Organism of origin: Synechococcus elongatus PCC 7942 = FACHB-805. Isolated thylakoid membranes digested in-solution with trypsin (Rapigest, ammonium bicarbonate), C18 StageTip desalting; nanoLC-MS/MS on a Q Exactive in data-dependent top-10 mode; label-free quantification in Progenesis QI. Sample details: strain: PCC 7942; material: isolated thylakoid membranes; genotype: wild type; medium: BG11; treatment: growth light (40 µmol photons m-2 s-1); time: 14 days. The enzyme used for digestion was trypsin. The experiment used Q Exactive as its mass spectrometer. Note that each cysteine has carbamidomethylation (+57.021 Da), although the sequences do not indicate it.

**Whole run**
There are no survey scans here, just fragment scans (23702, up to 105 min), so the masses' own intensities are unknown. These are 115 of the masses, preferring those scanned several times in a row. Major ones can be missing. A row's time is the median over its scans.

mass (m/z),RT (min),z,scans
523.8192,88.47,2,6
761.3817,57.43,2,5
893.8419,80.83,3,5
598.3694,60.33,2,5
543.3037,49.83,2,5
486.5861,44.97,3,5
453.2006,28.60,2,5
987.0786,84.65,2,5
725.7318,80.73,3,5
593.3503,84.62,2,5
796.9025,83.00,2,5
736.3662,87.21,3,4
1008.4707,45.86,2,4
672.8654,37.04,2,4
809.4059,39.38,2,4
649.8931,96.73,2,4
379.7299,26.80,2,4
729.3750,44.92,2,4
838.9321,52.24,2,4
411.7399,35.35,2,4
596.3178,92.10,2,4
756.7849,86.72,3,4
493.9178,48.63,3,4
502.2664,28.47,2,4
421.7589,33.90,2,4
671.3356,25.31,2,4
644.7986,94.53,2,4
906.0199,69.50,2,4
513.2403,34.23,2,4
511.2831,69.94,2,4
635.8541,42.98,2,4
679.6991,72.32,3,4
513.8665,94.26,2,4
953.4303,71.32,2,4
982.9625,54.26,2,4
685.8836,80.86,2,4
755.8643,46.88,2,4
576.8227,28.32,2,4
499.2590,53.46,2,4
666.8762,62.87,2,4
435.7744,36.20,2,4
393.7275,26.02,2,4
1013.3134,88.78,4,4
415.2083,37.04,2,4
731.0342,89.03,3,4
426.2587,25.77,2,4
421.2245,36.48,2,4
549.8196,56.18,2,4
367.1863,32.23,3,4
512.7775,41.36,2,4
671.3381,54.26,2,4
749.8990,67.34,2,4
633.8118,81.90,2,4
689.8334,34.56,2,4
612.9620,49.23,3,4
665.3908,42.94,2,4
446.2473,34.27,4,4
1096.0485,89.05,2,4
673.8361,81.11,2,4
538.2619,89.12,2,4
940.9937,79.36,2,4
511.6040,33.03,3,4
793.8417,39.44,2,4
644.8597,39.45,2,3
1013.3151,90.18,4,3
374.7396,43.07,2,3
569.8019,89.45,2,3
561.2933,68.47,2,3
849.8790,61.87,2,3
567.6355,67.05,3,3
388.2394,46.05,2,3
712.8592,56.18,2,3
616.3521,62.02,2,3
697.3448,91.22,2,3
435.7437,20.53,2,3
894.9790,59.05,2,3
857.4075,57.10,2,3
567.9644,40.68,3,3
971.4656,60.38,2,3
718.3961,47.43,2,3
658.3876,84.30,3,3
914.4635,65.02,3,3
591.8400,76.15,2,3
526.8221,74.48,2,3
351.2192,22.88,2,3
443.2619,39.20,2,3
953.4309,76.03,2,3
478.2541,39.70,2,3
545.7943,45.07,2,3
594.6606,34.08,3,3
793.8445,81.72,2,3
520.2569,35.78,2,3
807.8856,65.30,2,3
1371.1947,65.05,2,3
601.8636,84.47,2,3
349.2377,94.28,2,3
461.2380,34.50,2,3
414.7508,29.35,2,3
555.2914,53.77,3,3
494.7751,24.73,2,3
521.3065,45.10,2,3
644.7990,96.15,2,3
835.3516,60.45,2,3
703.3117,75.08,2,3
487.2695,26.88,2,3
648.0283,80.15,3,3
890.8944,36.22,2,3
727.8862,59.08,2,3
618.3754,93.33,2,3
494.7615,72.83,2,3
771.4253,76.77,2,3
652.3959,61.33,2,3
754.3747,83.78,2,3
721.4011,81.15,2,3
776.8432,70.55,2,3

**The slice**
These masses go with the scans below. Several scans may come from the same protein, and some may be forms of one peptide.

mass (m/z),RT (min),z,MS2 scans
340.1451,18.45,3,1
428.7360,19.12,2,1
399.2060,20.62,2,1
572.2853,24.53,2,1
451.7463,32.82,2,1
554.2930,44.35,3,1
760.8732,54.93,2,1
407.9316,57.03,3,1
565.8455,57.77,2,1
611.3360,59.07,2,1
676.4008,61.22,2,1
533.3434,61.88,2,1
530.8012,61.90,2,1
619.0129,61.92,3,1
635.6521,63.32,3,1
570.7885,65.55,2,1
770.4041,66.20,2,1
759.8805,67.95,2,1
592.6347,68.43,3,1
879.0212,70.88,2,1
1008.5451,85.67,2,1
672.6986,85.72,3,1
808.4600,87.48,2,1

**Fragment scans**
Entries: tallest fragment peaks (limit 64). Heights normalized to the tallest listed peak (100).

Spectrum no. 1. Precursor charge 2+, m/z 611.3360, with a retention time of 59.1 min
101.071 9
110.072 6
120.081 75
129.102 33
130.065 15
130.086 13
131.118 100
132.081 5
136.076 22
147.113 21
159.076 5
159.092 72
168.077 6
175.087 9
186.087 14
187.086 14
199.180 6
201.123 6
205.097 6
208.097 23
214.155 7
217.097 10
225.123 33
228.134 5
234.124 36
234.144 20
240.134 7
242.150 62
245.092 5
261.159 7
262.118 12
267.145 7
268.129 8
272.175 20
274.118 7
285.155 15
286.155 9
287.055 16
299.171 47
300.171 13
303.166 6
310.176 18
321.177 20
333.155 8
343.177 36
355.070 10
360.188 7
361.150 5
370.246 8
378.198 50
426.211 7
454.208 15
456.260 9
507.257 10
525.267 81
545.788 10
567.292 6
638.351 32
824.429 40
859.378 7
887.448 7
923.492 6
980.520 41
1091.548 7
Call: LQGVWIFGSSK 99%
Protein: Uncharacterized protein (Synpcc7942_0104, Q31S33)
Matched peaks:
101.071 9 imm Q
110.072 6 unassigned
120.081 75 imm F
129.102 33 y1-18
130.065 15 unassigned
130.086 13 y1-17
131.118 100 unassigned
132.081 5 unassigned
136.076 22 unassigned
147.113 21 y1
159.076 5 unassigned
159.092 72 imm W
168.077 6 unassigned
175.087 9 unassigned
186.087 14 int QG
187.086 14 unassigned
199.180 6 unassigned
201.123 6 unassigned
205.097 6 int FG
208.097 23 unassigned
214.155 7 a2
217.097 10 unassigned
225.123 33 b2-17
228.134 5 unassigned
234.124 36 unassigned
234.144 20 y2
240.134 7 unassigned
242.150 62 b2
245.092 5 unassigned
261.159 7 int IF
262.118 12 unassigned
267.145 7 unassigned
268.129 8 unassigned
272.175 20 int WI-28
274.118 7 unassigned
285.155 15 int QGV
286.155 9 int VW
287.055 16 unassigned
299.171 47 b3
300.171 13 int WI
303.166 6 y3-18
310.176 18 unassigned
321.177 20 y3
333.155 8 unassigned
343.177 36 int GVW
355.070 10 unassigned
360.188 7 y4-18
361.150 5 unassigned
370.246 8 unassigned
378.198 50 y4
426.211 7 unassigned
454.208 15 unassigned
456.260 9 int GVWI
507.257 10 y5-18
525.267 81 y5
545.788 10 y10-18^2
567.292 6 b5-17
638.351 32 y6
824.429 40 y7
859.378 7 unassigned
887.448 7 unassigned
923.492 6 y8
980.520 41 y9
1091.548 7 y10-17

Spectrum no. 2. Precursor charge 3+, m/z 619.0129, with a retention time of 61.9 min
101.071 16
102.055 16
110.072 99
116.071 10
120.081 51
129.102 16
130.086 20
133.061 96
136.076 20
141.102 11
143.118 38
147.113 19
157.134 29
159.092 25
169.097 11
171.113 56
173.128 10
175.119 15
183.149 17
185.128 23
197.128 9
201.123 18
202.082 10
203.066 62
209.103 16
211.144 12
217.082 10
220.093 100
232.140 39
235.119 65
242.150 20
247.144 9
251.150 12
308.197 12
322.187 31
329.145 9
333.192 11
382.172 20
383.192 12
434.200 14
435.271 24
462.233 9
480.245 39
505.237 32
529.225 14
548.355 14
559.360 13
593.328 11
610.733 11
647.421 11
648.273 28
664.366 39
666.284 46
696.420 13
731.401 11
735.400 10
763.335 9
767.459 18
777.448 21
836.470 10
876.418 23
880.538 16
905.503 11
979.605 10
Call: HPSTQDPLVLAHLLWK 99%
Protein: Phospholipid/glycerol acyltransferase (Synpcc7942_1295, Q31NP4)
Matched peaks:
101.071 16 imm Q
102.055 16 unassigned
110.072 99 imm H
116.071 10 unassigned
120.081 51 unassigned
129.102 16 y1-18
130.086 20 y1-17
133.061 96 unassigned
136.076 20 unassigned
141.102 11 unassigned
143.118 38 unassigned
147.113 19 y1
157.134 29 unassigned
159.092 25 imm W
169.097 11 unassigned
171.113 56 unassigned
173.128 10 unassigned
175.119 15 unassigned
183.149 17 unassigned
185.128 23 unassigned
197.128 9 unassigned
201.123 18 unassigned
202.082 10 unassigned
203.066 62 unassigned
209.103 16 unassigned
211.144 12 unassigned
217.082 10 unassigned
220.093 100 unassigned
232.140 39 unassigned
235.119 65 b2
242.150 20 unassigned
247.144 9 unassigned
251.150 12 unassigned
308.197 12 unassigned
322.187 31 int LAH
329.145 9 unassigned
333.192 11 y2
382.172 20 b7^2
383.192 12 unassigned
434.200 14 unassigned
435.271 24 int LAHL
462.233 9 unassigned
480.245 39 unassigned
505.237 32 unassigned
529.225 14 int PSTQD
548.355 14 unassigned
559.360 13 y4
593.328 11 unassigned
610.733 11 unassigned
647.421 11 unassigned
648.273 28 b6-18
664.366 39 unassigned
666.284 46 b6
696.420 13 y5
731.401 11 unassigned
735.400 10 unassigned
763.335 9 b7
767.459 18 y6
777.448 21 unassigned
836.470 10 unassigned
876.418 23 b8
880.538 16 y7
905.503 11 unassigned
979.605 10 y8

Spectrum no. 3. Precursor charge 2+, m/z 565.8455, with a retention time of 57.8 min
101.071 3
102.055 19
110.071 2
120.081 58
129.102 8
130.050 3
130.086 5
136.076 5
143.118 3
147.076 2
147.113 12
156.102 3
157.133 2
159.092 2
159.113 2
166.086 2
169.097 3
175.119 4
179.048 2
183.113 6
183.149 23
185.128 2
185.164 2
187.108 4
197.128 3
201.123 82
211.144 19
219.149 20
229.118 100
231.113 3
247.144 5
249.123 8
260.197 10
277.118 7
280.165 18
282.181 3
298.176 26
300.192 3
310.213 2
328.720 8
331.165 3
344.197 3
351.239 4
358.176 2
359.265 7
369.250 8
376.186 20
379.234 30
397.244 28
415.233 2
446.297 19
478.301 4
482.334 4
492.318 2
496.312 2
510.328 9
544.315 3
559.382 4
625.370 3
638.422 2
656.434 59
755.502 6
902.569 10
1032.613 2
Call: VEFVPISVIK 99%
Protein: Transcriptional repressor NrdR (nrdR, Q31QE2)
Matched peaks:
101.071 3 unassigned
102.055 19 imm E
110.071 2 unassigned
120.081 58 imm F
129.102 8 y1-18
130.050 3 unassigned
130.086 5 y1-17
136.076 5 unassigned
143.118 3 unassigned
147.076 2 unassigned
147.113 12 y1
156.102 3 unassigned
157.133 2 unassigned
159.092 2 unassigned
159.113 2 int SV-28
166.086 2 unassigned
169.097 3 int SV-18
175.119 4 unassigned
179.048 2 unassigned
183.113 6 unassigned
183.149 23 int PI-28
185.128 2 unassigned
185.164 2 unassigned
187.108 4 int SV
197.128 3 int VP
201.123 82 a2
211.144 19 int PI
219.149 20 int FV-28
229.118 100 b2
231.113 3 unassigned
247.144 5 int FV
249.123 8 int EF-28
260.197 10 y2
277.118 7 int EF
280.165 18 int PIS-18
282.181 3 int ISV-18
298.176 26 int PIS
300.192 3 int ISV
310.213 2 int VPI
328.720 8 y6^2
331.165 3 unassigned
344.197 3 int FVP
351.239 4 unassigned
358.176 2 b3-18
359.265 7 y3
369.250 8 y7-18^2
376.186 20 b3
379.234 30 unassigned
397.244 28 int VPIS
415.233 2 unassigned
446.297 19 y4
478.301 4 unassigned
482.334 4 unassigned
492.318 2 unassigned
496.312 2 unassigned
510.328 9 int PISVI
544.315 3 unassigned
559.382 4 y5
625.370 3 unassigned
638.422 2 y6-18
656.434 59 y6
755.502 6 y7
902.569 10 y8
1032.613 2 unassigned

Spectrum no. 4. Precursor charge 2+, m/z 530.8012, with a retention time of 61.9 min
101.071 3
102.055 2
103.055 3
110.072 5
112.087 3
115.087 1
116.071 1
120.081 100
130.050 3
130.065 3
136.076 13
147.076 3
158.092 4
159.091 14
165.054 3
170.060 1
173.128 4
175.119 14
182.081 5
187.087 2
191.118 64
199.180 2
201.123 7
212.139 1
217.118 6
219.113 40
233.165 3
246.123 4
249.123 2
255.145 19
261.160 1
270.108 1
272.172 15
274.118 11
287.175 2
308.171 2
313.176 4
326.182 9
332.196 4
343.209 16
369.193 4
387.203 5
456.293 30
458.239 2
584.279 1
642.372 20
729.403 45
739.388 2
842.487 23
Call: AFLSWIAPR 99%
Protein: Na+/H+ antiporter (nha, Q8L1E4)
Matched peaks:
101.071 3 unassigned
102.055 2 unassigned
103.055 3 unassigned
110.072 5 unassigned
112.087 3 imm R-17
115.087 1 unassigned
116.071 1 unassigned
120.081 100 imm F
130.050 3 unassigned
130.065 3 unassigned
136.076 13 unassigned
147.076 3 unassigned
158.092 4 y1-17
159.091 14 imm W
165.054 3 unassigned
170.060 1 unassigned
173.128 4 int LS-28
175.119 14 y1
182.081 5 unassigned
187.087 2 unassigned
191.118 64 a2
199.180 2 unassigned
201.123 7 int LS
212.139 1 unassigned
217.118 6 unassigned
219.113 40 b2
233.165 3 int FL-28
246.123 4 int SW-28
249.123 2 unassigned
255.145 19 y2-17
261.160 1 int FL
270.108 1 unassigned
272.172 15 y2
274.118 11 int SW
287.175 2 unassigned
308.171 2 unassigned
313.176 4 y5-17^2
326.182 9 y3-17
332.196 4 b3
343.209 16 y3
369.193 4 int LSW-18
387.203 5 int LSW
456.293 30 y4
458.239 2 int SWIA
584.279 1 unassigned
642.372 20 y5
729.403 45 y6
739.388 2 unassigned
842.487 23 y7

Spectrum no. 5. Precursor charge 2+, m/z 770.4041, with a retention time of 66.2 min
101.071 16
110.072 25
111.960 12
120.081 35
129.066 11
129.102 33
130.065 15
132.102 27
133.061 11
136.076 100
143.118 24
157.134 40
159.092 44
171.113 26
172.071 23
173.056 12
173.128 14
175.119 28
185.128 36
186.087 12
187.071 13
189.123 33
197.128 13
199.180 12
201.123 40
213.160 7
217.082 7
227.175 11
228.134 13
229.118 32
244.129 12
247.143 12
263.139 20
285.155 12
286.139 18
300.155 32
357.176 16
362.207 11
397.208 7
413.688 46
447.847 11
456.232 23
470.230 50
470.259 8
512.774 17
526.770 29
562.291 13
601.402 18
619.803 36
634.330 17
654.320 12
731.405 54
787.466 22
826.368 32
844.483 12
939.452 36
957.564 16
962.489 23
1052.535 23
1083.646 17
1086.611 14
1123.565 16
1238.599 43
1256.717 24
Call: no peptide assigned

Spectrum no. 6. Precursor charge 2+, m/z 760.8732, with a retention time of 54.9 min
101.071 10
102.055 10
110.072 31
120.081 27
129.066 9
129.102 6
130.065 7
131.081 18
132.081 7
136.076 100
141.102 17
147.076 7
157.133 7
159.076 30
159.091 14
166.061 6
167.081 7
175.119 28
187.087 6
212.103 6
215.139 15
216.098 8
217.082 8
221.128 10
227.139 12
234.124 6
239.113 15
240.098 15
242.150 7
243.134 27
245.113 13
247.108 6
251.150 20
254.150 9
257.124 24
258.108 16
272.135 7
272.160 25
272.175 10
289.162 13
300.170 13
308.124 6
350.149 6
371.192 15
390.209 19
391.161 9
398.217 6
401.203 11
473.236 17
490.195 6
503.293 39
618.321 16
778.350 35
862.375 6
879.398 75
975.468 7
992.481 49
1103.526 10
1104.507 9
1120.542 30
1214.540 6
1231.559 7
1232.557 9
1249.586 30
Call: SAIEQLTCDLTNR 99%
Protein: Phospholipid/glycerol acyltransferase (Synpcc7942_1295, Q31NP4)
Matched peaks:
101.071 10 imm Q
102.055 10 imm E
110.072 31 unassigned
120.081 27 unassigned
129.066 9 unassigned
129.102 6 unassigned
130.065 7 unassigned
131.081 18 a2
132.081 7 unassigned
136.076 100 unassigned
141.102 17 unassigned
147.076 7 unassigned
157.133 7 unassigned
159.076 30 b2
159.091 14 unassigned
166.061 6 unassigned
167.081 7 unassigned
175.119 28 y1
187.087 6 unassigned
212.103 6 unassigned
215.139 15 int LT
216.098 8 int TN
217.082 8 unassigned
221.128 10 unassigned
227.139 12 unassigned
234.124 6 unassigned
239.113 15 unassigned
240.098 15 int EQ-18
242.150 7 int QL
243.134 27 int IE
245.113 13 unassigned
247.108 6 unassigned
251.150 20 unassigned
254.150 9 b3-18
257.124 24 unassigned
258.108 16 int EQ
272.135 7 y2-17
272.160 25 b3
272.175 10 unassigned
289.162 13 y2
300.170 13 unassigned
308.124 6 unassigned
350.149 6 unassigned
371.192 15 int IEQ
390.209 19 y3
391.161 9 unassigned
398.217 6 unassigned
401.203 11 b4
473.236 17 unassigned
490.195 6 int LTCD
503.293 39 y4
618.321 16 y5
778.350 35 y6
862.375 6 y7-17
879.398 75 y7
975.468 7 unassigned
992.481 49 y8
1103.526 10 unassigned
1104.507 9 unassigned
1120.542 30 y9
1214.540 6 unassigned
1231.559 7 unassigned
1232.557 9 y10-17
1249.586 30 y10

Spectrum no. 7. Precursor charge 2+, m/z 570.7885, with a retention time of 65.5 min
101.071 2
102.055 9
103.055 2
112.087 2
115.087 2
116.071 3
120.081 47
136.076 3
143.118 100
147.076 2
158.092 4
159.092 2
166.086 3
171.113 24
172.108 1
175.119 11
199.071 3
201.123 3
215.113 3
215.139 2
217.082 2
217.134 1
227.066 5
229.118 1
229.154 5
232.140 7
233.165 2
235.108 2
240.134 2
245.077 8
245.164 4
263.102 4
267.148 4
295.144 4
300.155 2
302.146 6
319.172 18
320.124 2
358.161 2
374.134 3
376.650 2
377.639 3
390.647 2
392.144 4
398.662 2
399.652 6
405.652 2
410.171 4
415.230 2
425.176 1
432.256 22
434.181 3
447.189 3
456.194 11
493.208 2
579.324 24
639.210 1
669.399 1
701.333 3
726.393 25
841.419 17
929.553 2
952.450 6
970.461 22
Call: GIEDFFLSGR 99%
Protein: Sodium:proline symporter (Synpcc7942_1755, Q31MD4)
Matched peaks:
101.071 2 unassigned
102.055 9 imm E
103.055 2 unassigned
112.087 2 imm R-17
115.087 2 unassigned
116.071 3 unassigned
120.081 47 imm F
136.076 3 unassigned
143.118 100 a2
147.076 2 unassigned
158.092 4 y1-17
159.092 2 unassigned
166.086 3 unassigned
171.113 24 b2
172.108 1 unassigned
175.119 11 y1
199.071 3 unassigned
201.123 3 int LS
215.113 3 y2-17
215.139 2 unassigned
217.082 2 int ED-28
217.134 1 unassigned
227.066 5 int ED-18
229.118 1 unassigned
229.154 5 unassigned
232.140 7 y2
233.165 2 unassigned
235.108 2 int DF-28
240.134 2 unassigned
245.077 8 int ED
245.164 4 unassigned
263.102 4 int DF
267.148 4 int FF-28
295.144 4 int FF
300.155 2 b3
302.146 6 y3-17
319.172 18 y3
320.124 2 unassigned
358.161 2 int IED
374.134 3 int EDF-18
376.650 2 unassigned
377.639 3 unassigned
390.647 2 unassigned
392.144 4 int EDF
398.662 2 unassigned
399.652 6 unassigned
405.652 2 unassigned
410.171 4 int DFF
415.230 2 y4-17
425.176 1 unassigned
432.256 22 y4
434.181 3 unassigned
447.189 3 unassigned
456.194 11 unassigned
493.208 2 unassigned
579.324 24 y5
639.210 1 unassigned
669.399 1 unassigned
701.333 3 unassigned
726.393 25 y6
841.419 17 y7
929.553 2 unassigned
952.450 6 y8-18
970.461 22 y8

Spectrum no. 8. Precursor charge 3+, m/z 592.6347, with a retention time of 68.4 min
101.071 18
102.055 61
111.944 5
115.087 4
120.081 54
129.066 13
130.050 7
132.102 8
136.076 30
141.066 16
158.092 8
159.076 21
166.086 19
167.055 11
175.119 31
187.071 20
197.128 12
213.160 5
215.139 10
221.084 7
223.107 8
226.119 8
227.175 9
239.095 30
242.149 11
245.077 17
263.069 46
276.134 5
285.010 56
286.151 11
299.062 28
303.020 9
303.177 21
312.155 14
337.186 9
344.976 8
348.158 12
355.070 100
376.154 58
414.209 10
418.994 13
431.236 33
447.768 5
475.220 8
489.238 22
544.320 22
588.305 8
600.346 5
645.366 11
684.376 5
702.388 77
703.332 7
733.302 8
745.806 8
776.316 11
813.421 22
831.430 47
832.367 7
Call: M[Oxidation]DLLVDEIEGTLQQR 99%
Protein: Transcriptional repressor NrdR (nrdR, Q31QE2)
Matched peaks:
101.071 18 imm Q
102.055 61 imm E
111.944 5 unassigned
115.087 4 unassigned
120.081 54 unassigned
129.066 13 unassigned
130.050 7 unassigned
132.102 8 unassigned
136.076 30 unassigned
141.066 16 unassigned
158.092 8 y1-17
159.076 21 unassigned
166.086 19 unassigned
167.055 11 unassigned
175.119 31 y1
187.071 20 unassigned
197.128 12 unassigned
213.160 5 unassigned
215.139 10 unassigned
221.084 7 unassigned
223.107 8 unassigned
226.119 8 unassigned
227.175 9 unassigned
239.095 30 unassigned
242.149 11 unassigned
245.077 17 unassigned
263.069 46 b2
276.134 5 unassigned
285.010 56 unassigned
286.151 11 y2-17
299.062 28 unassigned
303.020 9 unassigned
303.177 21 y2
312.155 14 b3-64
337.186 9 unassigned
344.976 8 unassigned
348.158 12 a3
355.070 100 unassigned
376.154 58 b3
414.209 10 y3-17
418.994 13 unassigned
431.236 33 y3
447.768 5 unassigned
475.220 8 unassigned
489.238 22 b4
544.320 22 y4
588.305 8 b5
600.346 5 unassigned
645.366 11 y5
684.376 5 y6-18
702.388 77 y6
703.332 7 b6
733.302 8 unassigned
745.806 8 unassigned
776.316 11 unassigned
813.421 22 y7-18
831.430 47 y7
832.367 7 b7

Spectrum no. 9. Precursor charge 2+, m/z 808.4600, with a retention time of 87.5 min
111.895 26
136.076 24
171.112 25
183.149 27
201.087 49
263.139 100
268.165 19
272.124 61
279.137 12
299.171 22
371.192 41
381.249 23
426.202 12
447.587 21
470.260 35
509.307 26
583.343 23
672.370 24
Call: AEAVVIVPIGLQYPF 99%
Protein: Phospholipid/glycerol acyltransferase (Synpcc7942_1295, Q31NP4)
Matched peaks:
111.895 26 unassigned
136.076 24 imm Y
171.112 25 int AV
183.149 27 unassigned
201.087 49 b2
263.139 100 y2
268.165 19 int PIG
272.124 61 b3
279.137 12 unassigned
299.171 22 int GLQ
371.192 41 b4
381.249 23 int PIGL
426.202 12 y3
447.587 21 unassigned
470.260 35 b5
509.307 26 int PIGLQ
583.343 23 b6
672.370 24 int PIGLQY

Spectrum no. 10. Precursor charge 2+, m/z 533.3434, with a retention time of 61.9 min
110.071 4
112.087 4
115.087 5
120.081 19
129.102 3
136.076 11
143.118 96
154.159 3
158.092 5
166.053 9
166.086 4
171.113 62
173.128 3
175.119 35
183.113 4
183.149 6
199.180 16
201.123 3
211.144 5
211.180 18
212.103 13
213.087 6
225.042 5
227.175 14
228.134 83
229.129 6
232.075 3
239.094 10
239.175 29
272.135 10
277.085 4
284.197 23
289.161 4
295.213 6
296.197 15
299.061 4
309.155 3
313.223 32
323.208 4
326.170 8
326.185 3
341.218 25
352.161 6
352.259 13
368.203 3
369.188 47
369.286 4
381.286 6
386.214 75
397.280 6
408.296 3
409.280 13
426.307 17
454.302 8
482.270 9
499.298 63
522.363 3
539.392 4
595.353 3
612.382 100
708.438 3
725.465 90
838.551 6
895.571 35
Call: GLGLLLLPNR 99%
Protein: Uncharacterized protein (Synpcc7942_0104, Q31S33)
Matched peaks:
110.071 4 unassigned
112.087 4 imm R-17
115.087 5 unassigned
120.081 19 unassigned
129.102 3 unassigned
136.076 11 unassigned
143.118 96 a2
154.159 3 unassigned
158.092 5 y1-17
166.053 9 unassigned
166.086 4 unassigned
171.113 62 b2
173.128 3 unassigned
175.119 35 y1
183.113 4 unassigned
183.149 6 int LP-28
199.180 16 int LL-28
201.123 3 unassigned
211.144 5 int LP
211.180 18 unassigned
212.103 13 int PN
213.087 6 unassigned
225.042 5 unassigned
227.175 14 int LL
228.134 83 b3
229.129 6 unassigned
232.075 3 unassigned
239.094 10 unassigned
239.175 29 unassigned
272.135 10 y2-17
277.085 4 unassigned
284.197 23 int LGL
289.161 4 y2
295.213 6 unassigned
296.197 15 unassigned
299.061 4 unassigned
309.155 3 unassigned
313.223 32 a4
323.208 4 b4-18
326.170 8 unassigned
326.185 3 unassigned
341.218 25 b4
352.161 6 unassigned
352.259 13 unassigned
368.203 3 y3-18
369.188 47 y3-17
369.286 4 unassigned
381.286 6 unassigned
386.214 75 y3
397.280 6 int LGLL
408.296 3 unassigned
409.280 13 unassigned
426.307 17 a5
454.302 8 b5
482.270 9 y4-17
499.298 63 y4
522.363 3 unassigned
539.392 4 unassigned
595.353 3 y5-17
612.382 100 y5
708.438 3 y6-17
725.465 90 y6
838.551 6 y7
895.571 35 y8

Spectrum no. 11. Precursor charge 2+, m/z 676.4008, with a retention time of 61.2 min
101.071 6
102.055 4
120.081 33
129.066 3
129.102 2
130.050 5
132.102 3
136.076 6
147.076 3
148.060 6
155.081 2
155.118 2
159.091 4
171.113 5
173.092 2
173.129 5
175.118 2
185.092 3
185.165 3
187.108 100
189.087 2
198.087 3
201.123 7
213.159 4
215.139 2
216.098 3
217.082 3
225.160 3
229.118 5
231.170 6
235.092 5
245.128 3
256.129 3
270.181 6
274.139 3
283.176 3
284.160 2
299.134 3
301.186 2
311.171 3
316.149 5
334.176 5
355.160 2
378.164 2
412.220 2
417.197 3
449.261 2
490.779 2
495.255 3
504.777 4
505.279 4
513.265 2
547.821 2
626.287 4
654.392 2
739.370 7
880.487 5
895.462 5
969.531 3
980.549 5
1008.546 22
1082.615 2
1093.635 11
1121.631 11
Call: LGVLDRPEQIVL 99%
Protein: Na+/H+ antiporter (nha, Q8L1E4)
Matched peaks:
101.071 6 imm Q
102.055 4 imm E
120.081 33 unassigned
129.066 3 unassigned
129.102 2 unassigned
130.050 5 unassigned
132.102 3 y1
136.076 6 unassigned
147.076 3 unassigned
148.060 6 unassigned
155.081 2 unassigned
155.118 2 unassigned
159.091 4 unassigned
171.113 5 b2
173.092 2 unassigned
173.129 5 unassigned
175.118 2 unassigned
185.092 3 unassigned
185.165 3 unassigned
187.108 100 unassigned
189.087 2 unassigned
198.087 3 unassigned
201.123 7 unassigned
213.159 4 y2-18
215.139 2 unassigned
216.098 3 unassigned
217.082 3 unassigned
225.160 3 unassigned
229.118 5 unassigned
231.170 6 y2
235.092 5 unassigned
245.128 3 unassigned
256.129 3 unassigned
270.181 6 b3
274.139 3 unassigned
283.176 3 unassigned
284.160 2 unassigned
299.134 3 unassigned
301.186 2 unassigned
311.171 3 unassigned
316.149 5 unassigned
334.176 5 unassigned
355.160 2 unassigned
378.164 2 unassigned
412.220 2 unassigned
417.197 3 unassigned
449.261 2 unassigned
490.779 2 unassigned
495.255 3 unassigned
504.777 4 b9^2
505.279 4 b9^2 13C
513.265 2 unassigned
547.821 2 unassigned
626.287 4 unassigned
654.392 2 b6
739.370 7 unassigned
880.487 5 b8
895.462 5 unassigned
969.531 3 y8
980.549 5 a9
1008.546 22 b9
1082.615 2 y9
1093.635 11 a10
1121.631 11 b10

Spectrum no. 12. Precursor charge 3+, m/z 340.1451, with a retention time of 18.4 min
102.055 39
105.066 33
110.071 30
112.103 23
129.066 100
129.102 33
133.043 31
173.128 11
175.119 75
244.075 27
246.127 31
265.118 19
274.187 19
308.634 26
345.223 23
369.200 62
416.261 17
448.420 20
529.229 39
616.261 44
Call: ECLSCGHR 99%
Protein: Transcriptional repressor NrdR (nrdR, Q31QE2)
Matched peaks:
102.055 39 a1
105.066 33 unassigned
110.071 30 imm H
112.103 23 unassigned
129.066 100 unassigned
129.102 33 unassigned
133.043 31 imm C(cam)
173.128 11 unassigned
175.119 75 y1
244.075 27 unassigned
246.127 31 unassigned
265.118 19 y4^2
274.187 19 unassigned
308.634 26 y5^2
345.223 23 unassigned
369.200 62 y3
416.261 17 unassigned
448.420 20 unassigned
529.229 39 y4
616.261 44 y5

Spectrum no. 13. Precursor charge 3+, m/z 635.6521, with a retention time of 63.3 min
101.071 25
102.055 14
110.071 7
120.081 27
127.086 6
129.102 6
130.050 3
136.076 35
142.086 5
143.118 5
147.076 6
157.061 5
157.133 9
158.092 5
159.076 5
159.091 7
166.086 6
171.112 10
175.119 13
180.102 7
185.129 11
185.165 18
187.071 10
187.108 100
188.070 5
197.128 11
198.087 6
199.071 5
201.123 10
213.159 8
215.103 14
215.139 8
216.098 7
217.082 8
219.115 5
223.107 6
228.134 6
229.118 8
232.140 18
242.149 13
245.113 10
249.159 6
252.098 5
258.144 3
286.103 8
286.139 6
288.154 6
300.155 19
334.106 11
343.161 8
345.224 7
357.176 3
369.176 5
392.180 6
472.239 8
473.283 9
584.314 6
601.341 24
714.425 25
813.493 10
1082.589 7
Call: DVQSSEIGEM[Oxidation]VLQQIGR 99%
Protein: Transcriptional repressor NrdR (nrdR, Q31QE2)
Matched peaks:
101.071 25 imm Q
102.055 14 imm E
110.071 7 unassigned
120.081 27 unassigned
127.086 6 unassigned
129.102 6 unassigned
130.050 3 unassigned
136.076 35 unassigned
142.086 5 unassigned
143.118 5 unassigned
147.076 6 unassigned
157.061 5 unassigned
157.133 9 unassigned
158.092 5 y1-17
159.076 5 unassigned
159.091 7 unassigned
166.086 6 unassigned
171.112 10 unassigned
175.119 13 y1
180.102 7 unassigned
185.129 11 unassigned
185.165 18 unassigned
187.071 10 unassigned
187.108 100 a2
188.070 5 unassigned
197.128 11 unassigned
198.087 6 unassigned
199.071 5 unassigned
201.123 10 unassigned
213.159 8 unassigned
215.103 14 b2
215.139 8 unassigned
216.098 7 unassigned
217.082 8 unassigned
219.115 5 unassigned
223.107 6 unassigned
228.134 6 unassigned
229.118 8 unassigned
232.140 18 y2
242.149 13 unassigned
245.113 10 unassigned
249.159 6 unassigned
252.098 5 unassigned
258.144 3 unassigned
286.103 8 unassigned
286.139 6 unassigned
288.154 6 unassigned
300.155 19 int EIG
334.106 11 int GEM[Oxidation]
343.161 8 b3
345.224 7 y3
357.176 3 unassigned
369.176 5 unassigned
392.180 6 unassigned
472.239 8 unassigned
473.283 9 y4
584.314 6 y5-17
601.341 24 y5
714.425 25 y6
813.493 10 y7
1082.589 7 y10-64

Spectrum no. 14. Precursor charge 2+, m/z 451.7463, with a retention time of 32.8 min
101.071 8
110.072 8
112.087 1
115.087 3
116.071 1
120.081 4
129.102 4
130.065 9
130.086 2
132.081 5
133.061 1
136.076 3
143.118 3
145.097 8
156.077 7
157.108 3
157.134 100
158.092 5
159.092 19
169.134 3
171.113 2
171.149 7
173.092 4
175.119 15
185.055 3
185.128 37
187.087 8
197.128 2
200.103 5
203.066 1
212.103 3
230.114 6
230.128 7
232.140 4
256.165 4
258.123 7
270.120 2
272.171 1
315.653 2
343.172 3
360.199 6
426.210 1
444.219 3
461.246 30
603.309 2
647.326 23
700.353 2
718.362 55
Call: AIAWTQGR 99%
Protein: Phospholipid/glycerol acyltransferase (Synpcc7942_1295, Q31NP4)
Matched peaks:
101.071 8 imm Q
110.072 8 unassigned
112.087 1 imm R-17
115.087 3 unassigned
116.071 1 unassigned
120.081 4 unassigned
129.102 4 unassigned
130.065 9 unassigned
130.086 2 unassigned
132.081 5 unassigned
133.061 1 unassigned
136.076 3 unassigned
143.118 3 unassigned
145.097 8 unassigned
156.077 7 unassigned
157.108 3 y1-18
157.134 100 a2
158.092 5 y1-17
159.092 19 imm W
169.134 3 unassigned
171.113 2 unassigned
171.149 7 unassigned
173.092 4 unassigned
175.119 15 y1
185.055 3 unassigned
185.128 37 b2
187.087 8 unassigned
197.128 2 unassigned
200.103 5 unassigned
203.066 1 unassigned
212.103 3 int TQ-18
230.114 6 int TQ
230.128 7 int AW-28
232.140 4 y2
256.165 4 b3
258.123 7 int AW
270.120 2 unassigned
272.171 1 unassigned
315.653 2 y5-17^2
343.172 3 y3-17
360.199 6 y3
426.210 1 unassigned
444.219 3 y4-17
461.246 30 y4
603.309 2 unassigned
647.326 23 y5
700.353 2 y6-18
718.362 55 y6

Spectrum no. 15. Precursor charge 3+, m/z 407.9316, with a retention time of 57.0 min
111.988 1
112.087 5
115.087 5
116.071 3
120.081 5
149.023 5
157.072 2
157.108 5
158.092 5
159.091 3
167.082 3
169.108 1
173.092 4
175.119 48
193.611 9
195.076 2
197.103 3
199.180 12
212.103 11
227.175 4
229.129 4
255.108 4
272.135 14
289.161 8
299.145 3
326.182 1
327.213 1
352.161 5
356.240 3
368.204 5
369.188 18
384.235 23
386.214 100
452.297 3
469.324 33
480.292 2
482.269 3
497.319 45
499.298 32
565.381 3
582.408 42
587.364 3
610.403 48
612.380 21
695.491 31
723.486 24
Against scan 10, the neutral mass is about 156.10 Da heavier. The peaks in common include scan 10's y1, y2, y3, y4 and y5. Moved by the same mass: scan 10's b2 to 327.21 (b3 here), b3 to 384.24 (b4 here), b4 to 497.32 (b5 here), b5 to 610.40 (b6 here).
Call: RGLGLLLLPNR 99%
Protein: Uncharacterized protein (Synpcc7942_0104, Q31S33)
Matched peaks:
111.988 1 unassigned
112.087 5 imm R-17
115.087 5 unassigned
116.071 3 unassigned
120.081 5 unassigned
149.023 5 unassigned
157.072 2 unassigned
157.108 5 y1-18
158.092 5 y1-17
159.091 3 unassigned
167.082 3 unassigned
169.108 1 unassigned
173.092 4 unassigned
175.119 48 y1
193.611 9 y3^2
195.076 2 unassigned
197.103 3 b2-17
199.180 12 int LL-28
212.103 11 int PN
227.175 4 int LL
229.129 4 unassigned
255.108 4 unassigned
272.135 14 y2-17
289.161 8 y2
299.145 3 unassigned
326.182 1 unassigned
327.213 1 b3
352.161 5 unassigned
356.240 3 a4
368.204 5 y3-18
369.188 18 y3-17
384.235 23 b4
386.214 100 y3
452.297 3 unassigned
469.324 33 a5
480.292 2 b5-17
482.269 3 y4-17
497.319 45 b5
499.298 32 y4
565.381 3 unassigned
582.408 42 a6
587.364 3 unassigned
610.403 48 b6
612.380 21 y5
695.491 31 a7
723.486 24 b7

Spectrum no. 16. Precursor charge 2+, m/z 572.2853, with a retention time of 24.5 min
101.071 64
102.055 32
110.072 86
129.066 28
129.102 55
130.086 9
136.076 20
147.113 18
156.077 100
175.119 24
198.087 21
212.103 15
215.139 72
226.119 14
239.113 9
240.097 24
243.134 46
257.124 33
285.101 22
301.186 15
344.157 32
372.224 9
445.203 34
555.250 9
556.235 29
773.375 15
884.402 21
Call: LEQSIQTSTH 95%
Protein: Phospholipid/glycerol acyltransferase (Synpcc7942_1295, Q31NP4)
Matched peaks:
101.071 64 imm Q
102.055 32 imm E
110.072 86 imm H
129.066 28 unassigned
129.102 55 unassigned
130.086 9 unassigned
136.076 20 unassigned
147.113 18 unassigned
156.077 100 y1
175.119 24 unassigned
198.087 21 unassigned
212.103 15 unassigned
215.139 72 a2
226.119 14 unassigned
239.113 9 y2-18
240.097 24 unassigned
243.134 46 b2
257.124 33 y2
285.101 22 unassigned
301.186 15 unassigned
344.157 32 y3
372.224 9 unassigned
445.203 34 y4
555.250 9 y5-18
556.235 29 y5-17
773.375 15 y7
884.402 21 y8-17

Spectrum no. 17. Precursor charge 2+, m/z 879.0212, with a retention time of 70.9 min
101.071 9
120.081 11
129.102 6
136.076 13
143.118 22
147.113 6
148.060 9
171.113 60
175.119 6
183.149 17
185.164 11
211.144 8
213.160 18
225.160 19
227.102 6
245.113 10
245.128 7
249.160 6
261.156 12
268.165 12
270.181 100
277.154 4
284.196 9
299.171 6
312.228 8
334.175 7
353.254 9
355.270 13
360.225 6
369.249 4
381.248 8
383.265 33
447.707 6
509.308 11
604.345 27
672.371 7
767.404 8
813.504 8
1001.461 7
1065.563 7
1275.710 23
Call: AVVIVPIGLQYPFVNK 99%
Protein: Phospholipid/glycerol acyltransferase (Synpcc7942_1295, Q31NP4)
Matched peaks:
101.071 9 imm Q
120.081 11 imm F
129.102 6 y1-18
136.076 13 imm Y
143.118 22 a2
147.113 6 y1
148.060 9 unassigned
171.113 60 b2
175.119 6 unassigned
183.149 17 int PI-28
185.164 11 int VI-28
211.144 8 int PI
213.160 18 int VI
225.160 19 unassigned
227.102 6 unassigned
245.113 10 unassigned
245.128 7 int PF
249.160 6 unassigned
261.156 12 y2
268.165 12 int PIG
270.181 100 b3
277.154 4 unassigned
284.196 9 int IGL
299.171 6 int GLQ
312.228 8 int VVI
334.175 7 unassigned
353.254 9 unassigned
355.270 13 a4
360.225 6 y3
369.249 4 unassigned
381.248 8 int PIGL
383.265 33 b4
447.707 6 unassigned
509.308 11 int PIGLQ
604.345 27 y5
672.371 7 int PIGLQY
767.404 8 y6
813.504 8 unassigned
1001.461 7 unassigned
1065.563 7 y9
1275.710 23 y11

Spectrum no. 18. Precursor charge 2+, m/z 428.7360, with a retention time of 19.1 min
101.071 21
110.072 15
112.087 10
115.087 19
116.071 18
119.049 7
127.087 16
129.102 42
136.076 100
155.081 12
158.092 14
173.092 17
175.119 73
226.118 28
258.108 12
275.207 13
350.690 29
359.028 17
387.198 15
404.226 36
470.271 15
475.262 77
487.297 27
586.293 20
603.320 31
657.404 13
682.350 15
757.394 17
Call: VGPQATGAR 99%
Protein: Iron-regulated ABC transporter membrane component SufB (Synpcc7942_1735, Q31MF4)
Matched peaks:
101.071 21 imm Q
110.072 15 unassigned
112.087 10 imm R-17
115.087 19 unassigned
116.071 18 unassigned
119.049 7 unassigned
127.087 16 int GP-28
129.102 42 a2
136.076 100 unassigned
155.081 12 int GP
158.092 14 y1-17
173.092 17 int AT
175.119 73 y1
226.118 28 int PQ
258.108 12 unassigned
275.207 13 unassigned
350.690 29 y7^2
359.028 17 unassigned
387.198 15 y4-17
404.226 36 y4
470.271 15 unassigned
475.262 77 y5
487.297 27 unassigned
586.293 20 y6-17
603.320 31 y6
657.404 13 unassigned
682.350 15 b8
757.394 17 y8

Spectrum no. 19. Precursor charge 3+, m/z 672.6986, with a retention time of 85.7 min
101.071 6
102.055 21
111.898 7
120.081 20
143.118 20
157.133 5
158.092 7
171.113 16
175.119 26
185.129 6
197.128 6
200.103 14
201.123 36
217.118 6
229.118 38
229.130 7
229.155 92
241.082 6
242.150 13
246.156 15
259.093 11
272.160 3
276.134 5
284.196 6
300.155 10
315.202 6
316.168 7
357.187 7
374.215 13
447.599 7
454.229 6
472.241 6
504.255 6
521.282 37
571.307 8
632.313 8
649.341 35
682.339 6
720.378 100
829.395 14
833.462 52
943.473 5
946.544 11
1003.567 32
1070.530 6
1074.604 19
Call: VEATGIEELAGLLAQFQAR 99%
Protein: Phospholipid/glycerol acyltransferase (Synpcc7942_1295, Q31NP4)
Matched peaks:
101.071 6 imm Q
102.055 21 imm E
111.898 7 unassigned
120.081 20 imm F
143.118 20 int GI-28
157.133 5 int LA-28
158.092 7 y1-17
171.113 16 int GI
175.119 26 y1
185.129 6 int LA
197.128 6 unassigned
200.103 14 int AQ
201.123 36 a2
217.118 6 unassigned
229.118 38 b2
229.130 7 y2-17
229.155 92 unassigned
241.082 6 int EE-18
242.150 13 int LAG
246.156 15 y2
259.093 11 int EE
272.160 3 a3
276.134 5 int QF
284.196 6 int GLL
300.155 10 b3
315.202 6 unassigned
316.168 7 unassigned
357.187 7 y3-17
374.215 13 y3
447.599 7 unassigned
454.229 6 unassigned
472.241 6 unassigned
504.255 6 y4-17
521.282 37 y4
571.307 8 b6
632.313 8 y5-17
649.341 35 y5
682.339 6 b7-18
720.378 100 y6
829.395 14 b8
833.462 52 y7
943.473 5 unassigned
946.544 11 y8
1003.567 32 y9
1070.530 6 b11
1074.604 19 y10

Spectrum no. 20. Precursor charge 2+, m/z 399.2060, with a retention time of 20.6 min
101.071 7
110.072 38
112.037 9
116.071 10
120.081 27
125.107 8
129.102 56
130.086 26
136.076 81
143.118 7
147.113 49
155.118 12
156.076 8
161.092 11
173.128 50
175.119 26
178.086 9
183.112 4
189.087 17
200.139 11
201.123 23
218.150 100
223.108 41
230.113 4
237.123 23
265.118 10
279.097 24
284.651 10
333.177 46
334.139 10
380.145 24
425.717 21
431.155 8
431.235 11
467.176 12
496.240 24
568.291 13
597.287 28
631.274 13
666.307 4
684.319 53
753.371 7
Call: LSTYDAK 99%
Protein: Uncharacterized protein (Synpcc7942_0104, Q31S33)
Matched peaks:
101.071 7 unassigned
110.072 38 unassigned
112.037 9 unassigned
116.071 10 unassigned
120.081 27 unassigned
125.107 8 unassigned
129.102 56 y1-18
130.086 26 y1-17
136.076 81 imm Y
143.118 7 unassigned
147.113 49 y1
155.118 12 unassigned
156.076 8 unassigned
161.092 11 int ST-28
173.128 50 a2
175.119 26 unassigned
178.086 9 unassigned
183.112 4 b2-18
189.087 17 int ST
200.139 11 y2-18
201.123 23 b2
218.150 100 y2
223.108 41 unassigned
230.113 4 unassigned
237.123 23 int TY-28
265.118 10 int TY
279.097 24 int YD
284.651 10 unassigned
333.177 46 y3
334.139 10 unassigned
380.145 24 int TYD
425.717 21 unassigned
431.155 8 unassigned
431.235 11 unassigned
467.176 12 int STYD
496.240 24 y4
568.291 13 unassigned
597.287 28 y5
631.274 13 unassigned
666.307 4 y6-18
684.319 53 y6
753.371 7 unassigned

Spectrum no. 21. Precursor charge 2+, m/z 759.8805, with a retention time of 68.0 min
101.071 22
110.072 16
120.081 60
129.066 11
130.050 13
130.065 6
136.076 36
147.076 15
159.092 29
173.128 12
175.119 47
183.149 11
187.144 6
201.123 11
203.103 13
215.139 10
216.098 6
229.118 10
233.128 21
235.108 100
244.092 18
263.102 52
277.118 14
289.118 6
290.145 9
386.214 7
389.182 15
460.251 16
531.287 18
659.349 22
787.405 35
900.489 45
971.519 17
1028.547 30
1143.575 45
Call: DFLDGALQQAGIDR 99%
Protein: Gamma-glutamyltransferase. Threonine peptidase. MEROPS family T03 (Synpcc7942_0185, Q31RV2)
Matched peaks:
101.071 22 imm Q
110.072 16 unassigned
120.081 60 imm F
129.066 11 int GA
130.050 13 unassigned
130.065 6 unassigned
136.076 36 unassigned
147.076 15 unassigned
159.092 29 unassigned
173.128 12 unassigned
175.119 47 y1
183.149 11 unassigned
187.144 6 unassigned
201.123 11 int LD-28
203.103 13 unassigned
215.139 10 unassigned
216.098 6 unassigned
229.118 10 int LD
233.128 21 unassigned
235.108 100 a2
244.092 18 int DGA
263.102 52 b2
277.118 14 unassigned
289.118 6 unassigned
290.145 9 y2
386.214 7 unassigned
389.182 15 unassigned
460.251 16 y4
531.287 18 y5
659.349 22 y6
787.405 35 y7
900.489 45 y8
971.519 17 y9
1028.547 30 y10
1143.575 45 y11

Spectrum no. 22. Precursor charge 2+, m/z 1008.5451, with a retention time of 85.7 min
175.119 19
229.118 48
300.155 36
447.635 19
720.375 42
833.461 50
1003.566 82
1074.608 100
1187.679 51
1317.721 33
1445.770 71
The same neutral mass as scan 19, at another charge and at about the same time. The peaks in common include scan 19's b2, b3, y1, y6, y7, y9 and y10.
Call: VEATGIEELAGLLAQFQAR 99%
Protein: Phospholipid/glycerol acyltransferase (Synpcc7942_1295, Q31NP4)
Matched peaks:
175.119 19 y1
229.118 48 b2
300.155 36 b3
447.635 19 unassigned
720.375 42 y6
833.461 50 y7
1003.566 82 y9
1074.608 100 y10
1187.679 51 y11
1317.721 33 unassigned
1445.770 71 y13

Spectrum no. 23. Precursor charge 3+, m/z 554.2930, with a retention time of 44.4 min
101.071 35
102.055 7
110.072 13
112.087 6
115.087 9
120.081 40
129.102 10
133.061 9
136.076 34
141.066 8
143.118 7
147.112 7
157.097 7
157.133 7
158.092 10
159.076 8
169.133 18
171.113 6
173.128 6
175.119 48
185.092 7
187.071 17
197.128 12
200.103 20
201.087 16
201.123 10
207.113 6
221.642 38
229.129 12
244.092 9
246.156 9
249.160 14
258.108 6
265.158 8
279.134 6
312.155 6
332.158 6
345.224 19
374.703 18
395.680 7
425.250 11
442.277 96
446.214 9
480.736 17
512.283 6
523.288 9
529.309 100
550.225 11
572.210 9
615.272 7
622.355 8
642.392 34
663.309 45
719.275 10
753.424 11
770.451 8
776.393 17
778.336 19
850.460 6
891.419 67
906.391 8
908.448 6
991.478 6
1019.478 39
Call: IYRDDLDQLSPVAR 99%
Protein: Phospholipid/glycerol acyltransferase (Synpcc7942_1295, Q31NP4)
Matched peaks:
101.071 35 imm Q
102.055 7 unassigned
110.072 13 unassigned
112.087 6 imm R-17
115.087 9 unassigned
120.081 40 unassigned
129.102 10 unassigned
133.061 9 unassigned
136.076 34 imm Y
141.066 8 unassigned
143.118 7 int VA-28
147.112 7 unassigned
157.097 7 int SP-28
157.133 7 unassigned
158.092 10 y1-17
159.076 8 unassigned
169.133 18 int PV-28
171.113 6 int VA
173.128 6 int LS-28
175.119 48 y1
185.092 7 int SP
187.071 17 unassigned
197.128 12 int PV
200.103 20 unassigned
201.087 16 unassigned
201.123 10 int LS
207.113 6 unassigned
221.642 38 y4^2
229.129 12 y2-17
244.092 9 int DQ
246.156 9 y2
249.160 14 a2
258.108 6 unassigned
265.158 8 y5^2
279.134 6 unassigned
312.155 6 unassigned
332.158 6 b5^2
345.224 19 y3
374.703 18 unassigned
395.680 7 unassigned
425.250 11 y4-17
442.277 96 y4
446.214 9 b7^2
480.736 17 unassigned
512.283 6 y5-17
523.288 9 unassigned
529.309 100 y5
550.225 11 int YRDD
572.210 9 unassigned
615.272 7 unassigned
622.355 8 unassigned
642.392 34 y6
663.309 45 b5
719.275 10 unassigned
753.424 11 y7-17
770.451 8 y7
776.393 17 b6
778.336 19 unassigned
850.460 6 unassigned
891.419 67 b7
906.391 8 unassigned
908.448 6 unassigned
991.478 6 a8
1019.478 39 b8

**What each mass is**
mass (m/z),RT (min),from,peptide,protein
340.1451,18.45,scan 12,ECLSCGHR,nrdR
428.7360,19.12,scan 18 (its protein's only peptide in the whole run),VGPQATGAR,Iron-regulated ABC transporter membrane component SufB (Q31MF4) (rests on one peptide)
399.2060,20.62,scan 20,LSTYDAK,Uncharacterized protein (Q31S33)
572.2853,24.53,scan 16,LEQSIQTSTH,Phospholipid/glycerol acyltransferase (Q31NP4)
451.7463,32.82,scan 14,AIAWTQGR,Phospholipid/glycerol acyltransferase (Q31NP4)
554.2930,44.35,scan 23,IYRDDLDQLSPVAR,Phospholipid/glycerol acyltransferase (Q31NP4)
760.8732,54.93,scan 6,SAIEQLTCDLTNR,Phospholipid/glycerol acyltransferase (Q31NP4)
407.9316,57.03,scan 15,RGLGLLLLPNR,Uncharacterized protein (Q31S33)
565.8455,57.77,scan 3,VEFVPISVIK,nrdR
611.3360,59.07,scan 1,LQGVWIFGSSK,Uncharacterized protein (Q31S33)
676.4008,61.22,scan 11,LGVLDRPEQIVL,nha
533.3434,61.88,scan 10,GLGLLLLPNR,Uncharacterized protein (Q31S33)
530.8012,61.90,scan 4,AFLSWIAPR,nha
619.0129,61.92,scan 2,HPSTQDPLVLAHLLWK,Phospholipid/glycerol acyltransferase (Q31NP4)
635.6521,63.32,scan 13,DVQSSEIGEM[Oxidation]VLQQIGR,nrdR
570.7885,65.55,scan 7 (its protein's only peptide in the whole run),GIEDFFLSGR,Sodium:proline symporter (Q31MD4) (rests on one peptide)
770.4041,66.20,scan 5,unknown,-
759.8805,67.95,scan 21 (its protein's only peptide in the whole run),DFLDGALQQAGIDR,Gamma-glutamyltransferase. Threonine peptidase. MEROPS family T03 (Q31RV2) (rests on one peptide)
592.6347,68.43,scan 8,M[Oxidation]DLLVDEIEGTLQQR,nrdR
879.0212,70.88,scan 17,AVVIVPIGLQYPFVNK,Phospholipid/glycerol acyltransferase (Q31NP4)
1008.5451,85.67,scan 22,VEATGIEELAGLLAQFQAR,Phospholipid/glycerol acyltransferase (Q31NP4)
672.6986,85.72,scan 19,VEATGIEELAGLLAQFQAR,Phospholipid/glycerol acyltransferase (Q31NP4)
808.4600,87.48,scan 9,AEAVVIVPIGLQYPF,Phospholipid/glycerol acyltransferase (Q31NP4)

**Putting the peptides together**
- Scans 1, 10, 15 and 20: 4 peptides of Uncharacterized protein (Synpcc7942_0104, Q31S33). These scans cover residues 54-60, 93-103 and 214-224 of its 258 residues.
- Scans 2, 6, 9, 14, 16, 17, 19, 22 and 23: 8 peptides of Phospholipid/glycerol acyltransferase (Synpcc7942_1295, Q31NP4). These scans cover residues 44-62, 72-87, 197-214, 334-347, 397-404 and 440-462 of its 462 residues.
- Scans 3, 8, 12 and 13: 4 peptides of Transcriptional repressor NrdR (nrdR, Q31QE2). These scans cover residues 30-37, 44-53, 84-98 and 102-118 of its 168 residues.
- Scans 4 and 11: 2 peptides of Na+/H+ antiporter (nha, Q8L1E4). These scans cover residues 333-341 and 393-404 of its 593 residues.